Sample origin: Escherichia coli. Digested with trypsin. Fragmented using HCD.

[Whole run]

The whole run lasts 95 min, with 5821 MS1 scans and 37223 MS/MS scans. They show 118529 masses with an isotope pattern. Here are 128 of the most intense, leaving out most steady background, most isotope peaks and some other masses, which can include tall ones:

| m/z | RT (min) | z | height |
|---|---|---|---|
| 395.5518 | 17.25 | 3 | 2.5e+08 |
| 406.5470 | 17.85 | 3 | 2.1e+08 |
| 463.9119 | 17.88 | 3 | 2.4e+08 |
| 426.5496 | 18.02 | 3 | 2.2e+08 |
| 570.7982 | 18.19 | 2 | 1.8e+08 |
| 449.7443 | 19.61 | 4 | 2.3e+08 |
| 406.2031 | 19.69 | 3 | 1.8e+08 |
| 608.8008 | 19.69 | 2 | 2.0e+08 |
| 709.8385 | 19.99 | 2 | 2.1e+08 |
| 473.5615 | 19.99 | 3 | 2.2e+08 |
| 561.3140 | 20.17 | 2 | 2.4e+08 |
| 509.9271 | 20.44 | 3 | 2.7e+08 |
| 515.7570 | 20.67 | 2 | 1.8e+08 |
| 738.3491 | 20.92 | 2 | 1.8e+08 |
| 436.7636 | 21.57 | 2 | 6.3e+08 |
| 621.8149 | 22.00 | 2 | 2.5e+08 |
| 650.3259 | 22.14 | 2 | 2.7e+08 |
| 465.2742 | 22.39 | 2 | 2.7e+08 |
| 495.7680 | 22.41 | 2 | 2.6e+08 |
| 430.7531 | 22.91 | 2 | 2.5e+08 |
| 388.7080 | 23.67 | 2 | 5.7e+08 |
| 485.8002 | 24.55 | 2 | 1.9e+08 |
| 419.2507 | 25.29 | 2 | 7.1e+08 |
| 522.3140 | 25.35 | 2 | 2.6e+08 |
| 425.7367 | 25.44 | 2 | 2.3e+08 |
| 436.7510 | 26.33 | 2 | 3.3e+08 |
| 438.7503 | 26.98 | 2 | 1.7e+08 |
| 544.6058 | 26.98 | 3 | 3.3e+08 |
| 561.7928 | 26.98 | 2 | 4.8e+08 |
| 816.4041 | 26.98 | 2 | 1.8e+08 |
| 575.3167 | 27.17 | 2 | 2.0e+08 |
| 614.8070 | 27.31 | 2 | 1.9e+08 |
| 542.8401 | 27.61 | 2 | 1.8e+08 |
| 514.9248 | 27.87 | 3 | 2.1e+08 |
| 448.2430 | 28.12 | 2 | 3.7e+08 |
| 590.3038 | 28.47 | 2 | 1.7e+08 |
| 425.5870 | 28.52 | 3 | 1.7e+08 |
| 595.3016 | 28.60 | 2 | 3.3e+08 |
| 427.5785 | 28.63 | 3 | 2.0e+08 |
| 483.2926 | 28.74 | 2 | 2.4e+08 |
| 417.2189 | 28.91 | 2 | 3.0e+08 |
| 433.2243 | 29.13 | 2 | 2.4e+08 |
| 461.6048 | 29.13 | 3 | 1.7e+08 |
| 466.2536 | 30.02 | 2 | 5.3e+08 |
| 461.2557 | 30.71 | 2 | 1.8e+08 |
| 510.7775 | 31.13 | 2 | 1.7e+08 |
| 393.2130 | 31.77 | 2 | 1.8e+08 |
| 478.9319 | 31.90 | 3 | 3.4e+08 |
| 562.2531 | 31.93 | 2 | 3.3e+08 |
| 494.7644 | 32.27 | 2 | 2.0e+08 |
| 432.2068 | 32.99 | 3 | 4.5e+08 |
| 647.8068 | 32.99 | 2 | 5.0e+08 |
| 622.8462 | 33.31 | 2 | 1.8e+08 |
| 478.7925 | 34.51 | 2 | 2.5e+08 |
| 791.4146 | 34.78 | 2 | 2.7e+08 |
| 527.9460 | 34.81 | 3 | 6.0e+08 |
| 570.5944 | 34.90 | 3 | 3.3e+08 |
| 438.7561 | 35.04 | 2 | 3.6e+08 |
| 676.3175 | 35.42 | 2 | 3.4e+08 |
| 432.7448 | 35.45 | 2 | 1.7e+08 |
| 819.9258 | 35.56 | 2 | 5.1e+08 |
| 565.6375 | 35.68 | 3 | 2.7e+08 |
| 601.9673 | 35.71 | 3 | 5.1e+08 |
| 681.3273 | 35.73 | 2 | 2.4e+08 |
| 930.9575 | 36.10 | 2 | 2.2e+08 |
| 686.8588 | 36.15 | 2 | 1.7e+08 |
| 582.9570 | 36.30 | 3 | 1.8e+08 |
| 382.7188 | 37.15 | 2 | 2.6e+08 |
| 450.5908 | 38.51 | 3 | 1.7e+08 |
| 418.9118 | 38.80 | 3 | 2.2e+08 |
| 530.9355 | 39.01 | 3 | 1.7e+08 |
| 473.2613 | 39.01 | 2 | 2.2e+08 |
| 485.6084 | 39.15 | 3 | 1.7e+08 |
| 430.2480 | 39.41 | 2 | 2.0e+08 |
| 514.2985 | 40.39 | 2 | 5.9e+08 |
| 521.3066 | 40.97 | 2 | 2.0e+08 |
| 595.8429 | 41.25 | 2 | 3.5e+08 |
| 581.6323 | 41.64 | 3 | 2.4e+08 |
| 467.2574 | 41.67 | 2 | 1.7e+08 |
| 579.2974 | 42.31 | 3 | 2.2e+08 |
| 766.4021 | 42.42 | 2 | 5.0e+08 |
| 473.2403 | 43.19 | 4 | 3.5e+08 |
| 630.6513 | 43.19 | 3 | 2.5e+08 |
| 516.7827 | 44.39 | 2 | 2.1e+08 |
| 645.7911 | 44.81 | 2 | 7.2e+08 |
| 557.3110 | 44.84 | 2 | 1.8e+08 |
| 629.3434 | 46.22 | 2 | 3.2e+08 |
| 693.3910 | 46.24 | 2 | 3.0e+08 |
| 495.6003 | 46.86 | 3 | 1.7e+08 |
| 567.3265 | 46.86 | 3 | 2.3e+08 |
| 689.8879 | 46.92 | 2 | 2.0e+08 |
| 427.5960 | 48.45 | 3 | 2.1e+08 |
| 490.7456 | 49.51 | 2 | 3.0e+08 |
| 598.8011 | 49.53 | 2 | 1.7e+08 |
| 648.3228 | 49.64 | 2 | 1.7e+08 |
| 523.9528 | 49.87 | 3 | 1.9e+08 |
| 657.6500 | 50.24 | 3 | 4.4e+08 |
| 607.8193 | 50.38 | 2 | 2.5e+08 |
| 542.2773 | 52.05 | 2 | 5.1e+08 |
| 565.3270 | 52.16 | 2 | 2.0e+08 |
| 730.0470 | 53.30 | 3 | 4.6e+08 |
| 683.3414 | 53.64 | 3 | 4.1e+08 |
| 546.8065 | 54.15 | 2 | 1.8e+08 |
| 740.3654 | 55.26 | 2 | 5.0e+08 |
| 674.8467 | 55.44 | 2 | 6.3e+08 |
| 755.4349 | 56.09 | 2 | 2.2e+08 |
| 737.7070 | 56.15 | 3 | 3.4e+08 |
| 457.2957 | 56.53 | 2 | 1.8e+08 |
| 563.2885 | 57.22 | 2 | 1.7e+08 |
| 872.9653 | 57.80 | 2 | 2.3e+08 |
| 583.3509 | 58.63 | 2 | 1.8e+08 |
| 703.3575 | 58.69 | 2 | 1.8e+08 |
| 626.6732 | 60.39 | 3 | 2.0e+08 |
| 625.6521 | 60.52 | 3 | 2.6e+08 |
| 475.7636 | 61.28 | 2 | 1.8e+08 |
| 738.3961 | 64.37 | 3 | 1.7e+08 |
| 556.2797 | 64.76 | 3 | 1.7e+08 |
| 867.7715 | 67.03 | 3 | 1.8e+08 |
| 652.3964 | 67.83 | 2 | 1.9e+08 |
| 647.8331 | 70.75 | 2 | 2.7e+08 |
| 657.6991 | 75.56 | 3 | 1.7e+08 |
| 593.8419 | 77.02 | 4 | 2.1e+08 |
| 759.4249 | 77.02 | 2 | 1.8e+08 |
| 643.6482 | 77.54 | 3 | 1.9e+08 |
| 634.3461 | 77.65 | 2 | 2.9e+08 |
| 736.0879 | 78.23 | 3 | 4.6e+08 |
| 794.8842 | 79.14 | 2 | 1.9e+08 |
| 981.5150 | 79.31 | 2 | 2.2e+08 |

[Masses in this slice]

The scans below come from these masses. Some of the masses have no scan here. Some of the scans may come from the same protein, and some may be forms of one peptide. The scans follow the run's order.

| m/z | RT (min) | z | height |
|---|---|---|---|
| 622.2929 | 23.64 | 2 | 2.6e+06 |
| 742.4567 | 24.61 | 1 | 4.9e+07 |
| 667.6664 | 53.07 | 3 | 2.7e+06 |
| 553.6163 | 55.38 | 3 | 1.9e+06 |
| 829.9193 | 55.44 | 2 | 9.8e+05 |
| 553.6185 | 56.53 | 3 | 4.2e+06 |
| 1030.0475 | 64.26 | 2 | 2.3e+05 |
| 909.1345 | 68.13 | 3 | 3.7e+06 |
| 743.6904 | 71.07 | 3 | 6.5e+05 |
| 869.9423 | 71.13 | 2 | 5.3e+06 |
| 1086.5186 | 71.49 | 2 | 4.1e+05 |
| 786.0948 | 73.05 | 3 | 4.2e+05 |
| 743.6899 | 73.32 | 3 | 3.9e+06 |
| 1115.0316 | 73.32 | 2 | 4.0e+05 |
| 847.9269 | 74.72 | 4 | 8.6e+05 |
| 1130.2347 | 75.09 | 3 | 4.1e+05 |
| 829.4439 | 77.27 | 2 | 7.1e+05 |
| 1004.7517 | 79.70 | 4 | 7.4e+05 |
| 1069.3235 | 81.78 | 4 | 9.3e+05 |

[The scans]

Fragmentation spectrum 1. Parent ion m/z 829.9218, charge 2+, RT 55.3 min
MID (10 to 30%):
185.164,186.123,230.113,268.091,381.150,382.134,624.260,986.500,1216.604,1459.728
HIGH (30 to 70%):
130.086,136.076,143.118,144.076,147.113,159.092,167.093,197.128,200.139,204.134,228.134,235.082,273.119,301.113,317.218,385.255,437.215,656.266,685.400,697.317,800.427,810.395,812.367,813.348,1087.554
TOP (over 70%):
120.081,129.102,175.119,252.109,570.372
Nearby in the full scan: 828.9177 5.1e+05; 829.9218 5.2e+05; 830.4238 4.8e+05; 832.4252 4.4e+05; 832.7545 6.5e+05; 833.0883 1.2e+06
Peak assignments: 147.113 y1 +K, 252.109 b2 +NH, 381.150 b3 +E, 129.102 y1-H2O, 130.086 y1-NH3, 235.082 b2-NH3, 120.081 Imm-F
Candidate: NHETGELLATFE[Carbamidomethyl]LK (confidence 0.10); NHETGELLATFELK[Carbamidomethyl] (confidence 0.10); NHETGE[Carbamidomethyl]LLATFELK (confidence 0.10)
The doubt is over which residue is modified.
Source protein: Aconitate hydratase B (acnB, P36683), if the peptide is right

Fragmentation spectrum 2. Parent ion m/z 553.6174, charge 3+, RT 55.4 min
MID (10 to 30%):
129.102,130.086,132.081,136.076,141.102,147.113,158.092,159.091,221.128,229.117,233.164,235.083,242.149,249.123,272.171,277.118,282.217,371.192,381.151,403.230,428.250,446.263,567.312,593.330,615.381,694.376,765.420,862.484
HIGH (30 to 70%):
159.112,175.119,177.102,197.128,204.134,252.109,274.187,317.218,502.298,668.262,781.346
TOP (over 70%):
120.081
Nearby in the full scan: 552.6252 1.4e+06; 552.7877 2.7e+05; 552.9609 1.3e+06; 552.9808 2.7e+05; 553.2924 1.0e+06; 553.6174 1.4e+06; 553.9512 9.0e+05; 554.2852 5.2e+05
Peak assignments: none
Candidate: no peptide assigned

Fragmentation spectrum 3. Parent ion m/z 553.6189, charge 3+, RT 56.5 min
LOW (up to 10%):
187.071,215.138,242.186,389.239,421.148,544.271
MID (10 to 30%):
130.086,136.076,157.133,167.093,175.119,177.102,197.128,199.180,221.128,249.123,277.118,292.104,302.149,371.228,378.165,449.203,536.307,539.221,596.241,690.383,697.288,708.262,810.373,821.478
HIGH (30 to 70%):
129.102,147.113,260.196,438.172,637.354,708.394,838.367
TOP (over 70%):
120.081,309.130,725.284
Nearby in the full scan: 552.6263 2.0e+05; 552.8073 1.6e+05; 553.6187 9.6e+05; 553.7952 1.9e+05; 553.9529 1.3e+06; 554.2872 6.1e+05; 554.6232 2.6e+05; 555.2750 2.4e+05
Peak assignments: 147.113 y1 +K, 260.196 y2 +L, 389.239 y3 +E, 536.307 y4 +F, 637.354 y5 +T, 708.394 y6 +A, 821.478 y7 +L, 309.130 b2 +[Carbamidomethyl]-NH, 438.172 b3 +E, 539.221 b4 +T, 596.241 b5 +G, 725.284 b6 +E, 838.367 b7 +L, 129.102 y1-H2O, 130.086 y1-NH3, 242.186 y2-H2O, 371.228 y3-H2O, 690.383 y6-H2O, 292.104 b2-NH3, 421.148 b3-NH3, 708.262 b6-NH3, 697.288 a6, 810.373 a7, 187.071 int GE, 221.128 int TF-CO, 249.123 int TF, 277.118 int FE, 378.165 int TFE, 449.203 int ATFE, 120.081 Imm-F
Candidate: [Carbamidomethyl]-NHETGELLATFELK (confidence 0.55); NH[Carbamidomethyl]ETGELLATFELK (confidence 0.15)
The doubt is over which residue is modified.
Source protein: Aconitate hydratase B (acnB, P36683), if the peptide is right

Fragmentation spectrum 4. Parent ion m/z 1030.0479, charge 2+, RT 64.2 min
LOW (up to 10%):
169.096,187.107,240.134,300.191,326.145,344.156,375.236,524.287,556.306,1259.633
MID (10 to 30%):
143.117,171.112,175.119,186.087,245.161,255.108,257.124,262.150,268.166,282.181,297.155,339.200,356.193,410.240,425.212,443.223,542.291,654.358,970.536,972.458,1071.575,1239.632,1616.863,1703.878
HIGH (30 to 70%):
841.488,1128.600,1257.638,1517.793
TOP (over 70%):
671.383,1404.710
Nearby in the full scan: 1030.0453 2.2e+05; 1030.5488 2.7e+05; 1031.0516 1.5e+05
Peak assignments: 175.119 y1 +R, 262.150 y2 +S, 375.236 y3 +I, 671.383 y6 +PAQ, 841.488 y8 +GL, 970.536 y9 +E, 1071.575 y10 +T, 1128.600 y11 +G, 1257.638 y12 +E, 1404.710 y13 +F, 1517.793 y14 +I, 1616.863 y15 +V, 1703.878 y16 +S, 171.112 b2 +VA, 356.193 b4 +GQ, 443.223 b5 +S, 542.291 b6 +V, 654.358 y6-NH3, 1239.632 y12-H2O, 425.212 b5-H2O, 524.287 b6-H2O, 143.117 a2, 169.096 int PA, 186.087 int GQ, 187.107 int SV, 257.124 int AGQ, 268.166 int GLP, 282.181 int LPA, 297.155 int PAQ, 300.191 int SVI, 339.200 int GLPA, 344.156 int AGQS, 410.240 int LPAQ
Candidate: VAGQSVIFEGTEGLPAQISR (confidence 0.99)
Source protein: NMN amidohydrolase-like protein YfaY (yfaY, P77808)

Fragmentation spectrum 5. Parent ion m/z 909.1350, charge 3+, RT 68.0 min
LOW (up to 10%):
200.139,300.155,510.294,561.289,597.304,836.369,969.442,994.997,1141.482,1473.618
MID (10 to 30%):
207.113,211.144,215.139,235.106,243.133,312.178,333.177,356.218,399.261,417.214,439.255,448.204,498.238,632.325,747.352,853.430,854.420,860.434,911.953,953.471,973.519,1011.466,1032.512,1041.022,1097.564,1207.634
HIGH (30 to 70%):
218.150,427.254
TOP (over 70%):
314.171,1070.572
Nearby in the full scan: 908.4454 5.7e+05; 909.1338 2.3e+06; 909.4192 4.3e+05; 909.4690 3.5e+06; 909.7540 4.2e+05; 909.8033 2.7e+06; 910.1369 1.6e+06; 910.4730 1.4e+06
Peak assignments: none
Candidate: unknown

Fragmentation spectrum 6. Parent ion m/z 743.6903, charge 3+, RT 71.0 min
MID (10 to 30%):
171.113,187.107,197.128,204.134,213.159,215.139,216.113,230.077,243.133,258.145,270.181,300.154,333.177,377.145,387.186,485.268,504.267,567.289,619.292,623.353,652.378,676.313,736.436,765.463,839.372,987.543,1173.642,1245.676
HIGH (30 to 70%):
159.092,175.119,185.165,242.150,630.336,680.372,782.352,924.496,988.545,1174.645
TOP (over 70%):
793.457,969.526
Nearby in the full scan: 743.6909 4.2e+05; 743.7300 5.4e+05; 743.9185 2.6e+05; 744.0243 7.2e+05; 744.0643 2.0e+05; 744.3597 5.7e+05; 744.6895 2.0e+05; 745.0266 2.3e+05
Peak assignments: 504.267 y4, 619.292 y5 +D, 782.352 y6 +Y, 242.150 b2 +[Carbamidomethyl]-AL, 567.289 b5 +SHT, 680.372 b6 +L, 793.457 b7 +L, 924.496 b8 +M, 258.145 y2-H2O, 387.186 y3-H2O, 652.378 a6, 765.463 a7, 377.145 int FDN
Candidate: [Carbamidomethyl]-ALSHTLLMFDNFYDVEEK (confidence 0.35)
Source protein: Aconitate hydratase B (acnB, P36683), if the peptide is right

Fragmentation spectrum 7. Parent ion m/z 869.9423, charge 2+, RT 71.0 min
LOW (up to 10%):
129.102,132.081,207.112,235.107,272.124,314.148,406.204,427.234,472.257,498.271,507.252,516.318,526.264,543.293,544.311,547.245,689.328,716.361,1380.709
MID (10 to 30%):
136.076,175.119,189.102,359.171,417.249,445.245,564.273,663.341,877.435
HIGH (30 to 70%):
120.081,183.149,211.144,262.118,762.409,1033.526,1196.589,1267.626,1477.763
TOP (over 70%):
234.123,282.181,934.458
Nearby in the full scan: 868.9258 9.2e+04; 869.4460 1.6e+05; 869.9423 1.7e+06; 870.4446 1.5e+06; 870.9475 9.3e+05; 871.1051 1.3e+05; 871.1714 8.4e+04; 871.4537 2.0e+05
Peak assignments: 175.119 y1 +R, 406.204 y4 +GSS, 507.252 y5 +T, 564.273 y6 +G, 663.341 y7 +V, 762.409 y8 +V, 877.435 y9 +D, 934.458 y10 +G, 1033.526 y11 +V, 1196.589 y12 +Y, 1267.626 y13 +A, 1380.709 y14 +L, 1477.763 y15 +P, 262.118 b2 +[Carbamidomethyl]-GF, 359.171 b3 +P, 472.257 b4 +L, 543.293 b5 +A, 547.245 y6-NH3, 234.123 a2, 183.149 int PL-CO, 207.112 int AY-CO, 211.144 int PL, 235.107 int AY, 272.124 int VGD, 282.181 int PLA, 445.245 int PLAY, 544.311 int PLAYV, 120.081 Imm-F, 136.076 Imm-Y
Candidate: [Carbamidomethyl]-GFPLAYVGDVVGTGSSR (confidence 0.60)
Source protein: Aconitate hydratase B (acnB, P36683), if the peptide is right

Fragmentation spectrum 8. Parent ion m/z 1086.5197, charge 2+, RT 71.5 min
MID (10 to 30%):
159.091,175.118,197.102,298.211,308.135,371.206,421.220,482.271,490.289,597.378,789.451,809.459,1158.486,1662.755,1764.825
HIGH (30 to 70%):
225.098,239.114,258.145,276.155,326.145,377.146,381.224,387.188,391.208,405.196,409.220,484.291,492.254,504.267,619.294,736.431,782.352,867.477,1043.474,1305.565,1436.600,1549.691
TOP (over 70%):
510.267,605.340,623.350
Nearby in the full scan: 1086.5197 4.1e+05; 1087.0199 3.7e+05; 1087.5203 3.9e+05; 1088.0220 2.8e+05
Peak assignments: 276.155 y2 +EK, 405.196 y3 +E, 504.267 y4 +V, 619.294 y5 +D, 782.352 y6 +Y, 1043.474 y8 +NF, 1158.486 y9 +D, 1305.565 y10 +F, 1436.600 y11 +M, 1549.691 y12 +L, 1662.755 y13 +L, 409.220 b4, 510.267 b5 +T, 623.350 b6 +L, 736.431 b7 +L, 867.477 b8 +M, 258.145 y2-H2O, 387.188 y3-H2O, 391.208 b4-H2O, 492.254 b5-H2O, 605.340 b6-H2O, 381.224 a4, 482.271 a5, 197.102 int SH-CO, 225.098 int SH, 239.114 int HT, 308.135 int SHT-H2O, 326.145 int SHT, 377.146 int FDN
Candidate: ALSHTLLMFDNFYDVEEK (confidence 0.99)
Source protein: Aconitate hydratase B (acnB, P36683)

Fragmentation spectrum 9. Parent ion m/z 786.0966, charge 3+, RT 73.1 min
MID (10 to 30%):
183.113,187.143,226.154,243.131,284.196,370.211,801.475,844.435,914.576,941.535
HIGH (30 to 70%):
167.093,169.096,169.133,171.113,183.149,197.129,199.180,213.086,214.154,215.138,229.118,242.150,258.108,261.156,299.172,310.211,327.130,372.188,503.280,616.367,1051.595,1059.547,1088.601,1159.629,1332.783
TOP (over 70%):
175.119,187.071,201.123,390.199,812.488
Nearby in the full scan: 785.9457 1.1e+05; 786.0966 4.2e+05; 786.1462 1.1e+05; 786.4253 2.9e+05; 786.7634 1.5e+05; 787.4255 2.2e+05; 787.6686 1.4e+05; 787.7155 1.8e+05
Peak assignments: none
Candidate: not identified

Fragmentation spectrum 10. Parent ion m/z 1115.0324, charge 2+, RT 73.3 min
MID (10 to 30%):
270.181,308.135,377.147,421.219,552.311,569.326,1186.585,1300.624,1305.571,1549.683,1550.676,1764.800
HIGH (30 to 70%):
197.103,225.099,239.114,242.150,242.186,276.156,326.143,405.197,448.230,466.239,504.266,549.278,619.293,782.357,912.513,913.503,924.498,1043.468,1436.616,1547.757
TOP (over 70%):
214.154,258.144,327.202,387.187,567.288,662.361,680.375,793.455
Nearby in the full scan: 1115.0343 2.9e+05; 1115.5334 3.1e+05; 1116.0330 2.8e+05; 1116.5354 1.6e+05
Compared with scan 8, this peptide measures about 57.03 Da heavier. The peaks in common include that scan's y3, y4, y5, y6, y8, y10, y11 and y12. Shifted by that mass: that scan's b4 to 466.239, b5 to 567.288, b6 to 680.375, b7 to 793.455, b8 to 924.498.
Peak assignments: 276.156 y2 +EK, 405.197 y3 +E, 504.266 y4 +V, 619.293 y5 +D, 782.357 y6 +Y, 1043.468 y8 +NF, 1305.571 y10 +FD, 1436.616 y11 +M, 1549.683 y12 +L, 242.150 b2 +[Carbamidomethyl]-AL, 466.239 b4 +SH, 567.288 b5 +T, 680.375 b6 +L, 793.455 b7 +L, 924.498 b8 +M, 1186.585 b10 +FD, 1300.624 b11 +N, 258.144 y2-H2O, 387.187 y3-H2O, 448.230 b4-H2O, 549.278 b5-H2O, 662.361 b6-H2O, 214.154 a2, 197.103 int SH-CO, 225.099 int SH, 239.114 int HT, 308.135 int SHT-H2O, 326.143 int SHT, 377.147 int FDN, 1550.676 y12 13C
Candidate: [Carbamidomethyl]-ALSHTLLMFDNFYDVEEK (confidence 0.75)
Source protein: Aconitate hydratase B (acnB, P36683), if the peptide is right

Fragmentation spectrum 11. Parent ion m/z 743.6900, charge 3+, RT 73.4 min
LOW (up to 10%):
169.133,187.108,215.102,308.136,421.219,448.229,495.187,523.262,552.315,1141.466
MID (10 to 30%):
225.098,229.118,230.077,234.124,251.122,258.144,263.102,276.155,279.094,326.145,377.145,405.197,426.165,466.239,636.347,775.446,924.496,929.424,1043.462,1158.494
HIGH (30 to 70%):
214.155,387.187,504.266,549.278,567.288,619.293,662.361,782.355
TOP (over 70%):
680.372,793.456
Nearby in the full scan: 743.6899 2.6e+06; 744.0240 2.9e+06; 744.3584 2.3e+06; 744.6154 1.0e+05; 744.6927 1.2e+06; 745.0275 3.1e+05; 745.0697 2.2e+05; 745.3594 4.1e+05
Relative to scan 8, the neutral mass is about 57.02 Da heavier. Recurring here: scan 8's y2, y3, y4, y5, y6, y8 and y9. Moved by the same mass: scan 8's b4 to 466.239, b5 to 567.288, b6 to 680.372, b7 to 793.456, b8 to 924.496.
Peak assignments: 276.155 y2 +EK, 405.197 y3 +E, 504.266 y4 +V, 619.293 y5 +D, 782.355 y6 +Y, 929.424 y7 +F, 1043.462 y8 +N, 1158.494 y9 +D, 466.239 b4, 567.288 b5 +T, 680.372 b6 +L, 793.456 b7 +L, 924.496 b8 +M, 258.144 y2-H2O, 387.187 y3-H2O, 1141.466 y9-NH3, 448.229 b4-H2O, 549.278 b5-H2O, 662.361 b6-H2O, 775.446 b7-H2O, 214.155 a2, 187.108 int DV-CO, 215.102 int DV, 225.098 int SH, 229.118 int VE, 230.077 int DN, 263.102 int FD, 308.136 int SHT-H2O, 326.145 int SHT, 377.145 int FDN, 426.165 int FYD
Candidate: [Carbamidomethyl]-ALSHTLLMFDNFYDVEEK (confidence 0.70)
Source protein: Aconitate hydratase B (acnB, P36683), if the peptide is right

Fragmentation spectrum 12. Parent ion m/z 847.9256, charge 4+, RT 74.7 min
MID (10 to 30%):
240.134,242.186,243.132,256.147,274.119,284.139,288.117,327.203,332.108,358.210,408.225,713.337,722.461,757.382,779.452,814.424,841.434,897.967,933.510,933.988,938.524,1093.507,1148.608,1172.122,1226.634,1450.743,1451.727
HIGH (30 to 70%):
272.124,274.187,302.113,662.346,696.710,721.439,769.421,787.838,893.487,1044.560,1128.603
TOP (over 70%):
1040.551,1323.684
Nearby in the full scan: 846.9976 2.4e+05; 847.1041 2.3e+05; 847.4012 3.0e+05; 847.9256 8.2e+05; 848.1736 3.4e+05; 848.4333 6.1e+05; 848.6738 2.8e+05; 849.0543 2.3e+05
Peak assignments: 938.524 y16(2+), 1044.560 y18(2+) +PD, 696.710 y18(3+), 1128.603 y20(2+) +PA, 1172.122 y21(2+) +S, 242.186 y2-H2O, 240.134 b3-H2O
Candidate: VTGETNTDDLSPAPDAWSRPDIPLH[Carbamidomethyl]ALAMLK (confidence 0.25)
Source protein: Aconitate hydratase B (acnB, P36683), if the peptide is right

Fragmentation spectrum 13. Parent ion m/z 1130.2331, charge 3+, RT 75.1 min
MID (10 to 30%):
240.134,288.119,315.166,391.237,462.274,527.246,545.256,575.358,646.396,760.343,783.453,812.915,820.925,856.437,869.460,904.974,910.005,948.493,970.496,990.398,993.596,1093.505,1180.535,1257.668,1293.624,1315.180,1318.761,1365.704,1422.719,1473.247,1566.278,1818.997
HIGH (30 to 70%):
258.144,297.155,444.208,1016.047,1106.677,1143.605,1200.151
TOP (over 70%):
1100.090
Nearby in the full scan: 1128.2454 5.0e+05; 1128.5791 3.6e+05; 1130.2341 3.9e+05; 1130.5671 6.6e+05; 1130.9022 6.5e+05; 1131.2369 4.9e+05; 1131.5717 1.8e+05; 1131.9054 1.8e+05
Peak assignments: 391.237 y3 +MLK, 462.274 y4 +A, 575.358 y5 +L, 646.396 y6 +A, 783.453 y7 +H, 993.596 y9 +PL, 1106.677 y10 +I, 1318.761 y12 +PD, 1818.997 y16, 910.005 y16(2+), 1016.047 y18(2+) +PD, 1100.090 y20(2+) +PA, 1143.605 y21(2+) +S, 1200.151 y22(2+) +L, 1257.668 y23(2+) +D, 1315.180 y24(2+) +D, 1365.704 y25(2+) +T, 1422.719 y26(2+) +N, 1473.247 y27(2+) +T, 1566.278 y29(2+) +GE, 258.144 b2 +[Carbamidomethyl]-VT, 315.166 b3 +G, 444.208 b4 +E, 545.256 b5 +T, 760.343 b7 +NT, 990.398 b9 +DD, 240.134 b2-H2O, 297.155 b3-H2O, 527.246 b5-H2O, 288.119 int TGE
Candidate: [Carbamidomethyl]-VTGETNTDDLSPAPDAWSRPDIPLHALAMLK (confidence 0.75)
Source protein: Aconitate hydratase B (acnB, P36683), if the peptide is right

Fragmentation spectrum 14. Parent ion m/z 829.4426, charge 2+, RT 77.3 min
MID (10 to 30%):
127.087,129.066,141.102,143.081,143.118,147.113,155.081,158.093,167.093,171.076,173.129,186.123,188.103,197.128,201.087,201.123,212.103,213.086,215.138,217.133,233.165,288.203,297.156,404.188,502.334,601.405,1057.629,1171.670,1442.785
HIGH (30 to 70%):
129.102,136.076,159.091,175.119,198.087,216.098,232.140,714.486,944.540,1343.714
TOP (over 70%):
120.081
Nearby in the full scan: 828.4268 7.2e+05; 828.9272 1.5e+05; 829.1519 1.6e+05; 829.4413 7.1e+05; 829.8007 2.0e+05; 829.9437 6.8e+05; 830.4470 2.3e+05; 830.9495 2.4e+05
Peak assignments: 175.119 y1 +R, 288.203 y2 +L, 502.334 y4 +TI, 601.405 y5 +V, 714.486 y6 +L, 944.540 y8 +DD, 1057.629 y9 +L, 1171.670 y10 +N, 1343.714 y12 +GD, 1442.785 y13 +V, 216.098 b2 +NT, 158.093 y1-NH3, 198.087 b2-H2O, 297.156 b3-H2O, 188.103 a2, 173.129 int TV-CO, 197.128 int TI-H2O, 201.123 int TV, 215.138 int TI
Candidate: NTVGDNLDDLVTILR (confidence 0.99)
Source protein: NMN amidohydrolase-like protein YfaY (yfaY, P77808)

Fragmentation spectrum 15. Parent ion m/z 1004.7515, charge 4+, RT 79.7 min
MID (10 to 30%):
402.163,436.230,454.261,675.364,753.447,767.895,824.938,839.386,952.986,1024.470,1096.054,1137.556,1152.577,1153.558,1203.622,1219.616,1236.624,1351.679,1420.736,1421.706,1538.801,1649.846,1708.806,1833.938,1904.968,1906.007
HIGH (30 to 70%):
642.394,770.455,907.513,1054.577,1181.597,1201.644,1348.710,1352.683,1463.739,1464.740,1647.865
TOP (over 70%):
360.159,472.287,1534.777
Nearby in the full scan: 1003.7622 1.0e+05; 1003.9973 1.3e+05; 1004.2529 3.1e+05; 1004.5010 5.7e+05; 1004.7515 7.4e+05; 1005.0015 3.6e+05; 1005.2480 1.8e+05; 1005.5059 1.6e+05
Peak assignments: 472.287 y4, 642.394 y6 +GL, 770.455 y7 +Q, 907.513 y8 +H, 454.261 y8(2+), 1054.577 y9 +F, 1201.644 y10 +F, 1348.710 y11 +F, 1463.739 y12 +D, 1534.777 y13 +A, 767.895 y13(2+), 1647.865 y14 +L, 1833.938 y15 +W, 1904.968 y16 +A, 952.986 y16(2+), 1096.054 y19(2+) +TNA, 1153.558 y20(2+) +D, 1420.736 y25(2+), 360.159 b3 +VEM, 402.163 int DTNA, 436.230 int LHGQ, 1464.740 y12 13C
Candidate: VEMLSTGDEVLHGQIVDTNAAWLADFFFHQGLPLSR via the M+2 peak (confidence 0.65); VEMLSTGDEVLHGQ[Deamidated]IVDTNAAWLADFFFHQGLPLSR via the M+1 peak (confidence 0.20)
The 1 Da shift has two readings: isotope or deamidation.
Source protein: NMN amidohydrolase-like protein YfaY (yfaY, P77808)

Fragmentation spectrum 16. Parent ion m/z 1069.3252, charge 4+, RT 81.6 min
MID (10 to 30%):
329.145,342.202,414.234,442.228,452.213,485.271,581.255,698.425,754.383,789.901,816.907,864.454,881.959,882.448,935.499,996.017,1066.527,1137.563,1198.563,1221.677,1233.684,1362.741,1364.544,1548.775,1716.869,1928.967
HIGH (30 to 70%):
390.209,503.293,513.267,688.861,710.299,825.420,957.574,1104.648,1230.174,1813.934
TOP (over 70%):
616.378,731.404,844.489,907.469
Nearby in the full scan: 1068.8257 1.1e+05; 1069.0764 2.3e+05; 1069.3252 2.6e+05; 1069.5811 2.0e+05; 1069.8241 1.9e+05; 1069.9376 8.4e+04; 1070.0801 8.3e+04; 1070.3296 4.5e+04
Peak assignments: 390.209 y3 +TNR, 503.293 y4 +L, 616.378 y5 +L, 731.404 y6 +D, 844.489 y7 +L, 957.574 y8 +L, 1104.648 y9 +F, 1233.684 y10 +E, 1716.869 y15, 1813.934 y16 +P, 907.469 y16(2+), 329.145 b4, 442.228 b5 +I, 513.267 b6 +A, 688.861 b14(2+), 754.383 b15(2+) +M, 789.901 b16(2+) +A, 825.420 b17(2+) +A, 881.959 b18(2+) +L, 996.017 b20(2+) +VE, 1230.174 b24(2+), 414.234 y7-NH3(2+), 816.907 b17-NH3(2+), 485.271 a6, 342.202 int LVE, 452.213 int PPAGE, 581.255 int PPAGEE
Candidate: AAEGIAPKPLDANQMAALVELLKNPPAGEEEFLLDLLTNR via the M+2 peak (confidence 0.98)
Source protein: Aconitate hydratase B (acnB, P36683)

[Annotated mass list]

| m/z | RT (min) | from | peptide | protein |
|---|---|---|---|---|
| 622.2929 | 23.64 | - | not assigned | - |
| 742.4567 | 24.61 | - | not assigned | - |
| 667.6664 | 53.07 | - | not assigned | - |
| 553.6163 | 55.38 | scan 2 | not assigned | - |
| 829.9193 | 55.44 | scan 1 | NHETGELLATFE[Carbamidomethyl]LK (only a guess) | acnB, if the peptide is right |
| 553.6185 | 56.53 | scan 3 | [Carbamidomethyl]-NHETGELLATFELK (uncertain) | acnB, if the peptide is right |
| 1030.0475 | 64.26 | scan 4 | VAGQSVIFEGTEGLPAQISR | yfaY |
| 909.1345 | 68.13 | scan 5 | not assigned | - |
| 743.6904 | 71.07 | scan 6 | [Carbamidomethyl]-ALSHTLLMFDNFYDVEEK (only a guess) | acnB, if the peptide is right |
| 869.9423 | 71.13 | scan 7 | [Carbamidomethyl]-GFPLAYVGDVVGTGSSR (uncertain) | acnB, if the peptide is right |
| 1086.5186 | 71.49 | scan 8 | ALSHTLLMFDNFYDVEEK | acnB |
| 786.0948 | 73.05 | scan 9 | not assigned | - |
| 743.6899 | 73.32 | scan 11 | [Carbamidomethyl]-ALSHTLLMFDNFYDVEEK (uncertain) | acnB, if the peptide is right |
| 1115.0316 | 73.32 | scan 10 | [Carbamidomethyl]-ALSHTLLMFDNFYDVEEK (uncertain) | acnB, if the peptide is right |
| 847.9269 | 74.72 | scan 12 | VTGETNTDDLSPAPDAWSRPDIPLH[Carbamidomethyl]ALAMLK (only a guess) | acnB, if the peptide is right |
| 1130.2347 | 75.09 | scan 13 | [Carbamidomethyl]-VTGETNTDDLSPAPDAWSRPDIPLHALAMLK (uncertain) | acnB, if the peptide is right |
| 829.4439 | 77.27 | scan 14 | NTVGDNLDDLVTILR | yfaY |
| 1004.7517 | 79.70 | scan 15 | VEMLSTGDEVLHGQIVDTNAAWLADFFFHQGLPLSR via the M+2 peak (uncertain) | yfaY |
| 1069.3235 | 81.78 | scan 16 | AAEGIAPKPLDANQMAALVELLKNPPAGEEEFLLDLLTNR via the M+2 peak | acnB |

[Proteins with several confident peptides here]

- Scans 4, 14 and 15: 3 peptides of NMN amidohydrolase-like protein YfaY (yfaY, P77808). These scans cover residues 4-39, 41-55 and 242-261 of its 400 residues.
- Scans 8 and 16: 2 peptides of Aconitate hydratase B (acnB, P36683). These scans cover residues 13-52 and 118-135 of its 865 residues. Scans 1, 3, 6, 7, 10, 11, 12 and 13 may belong here too.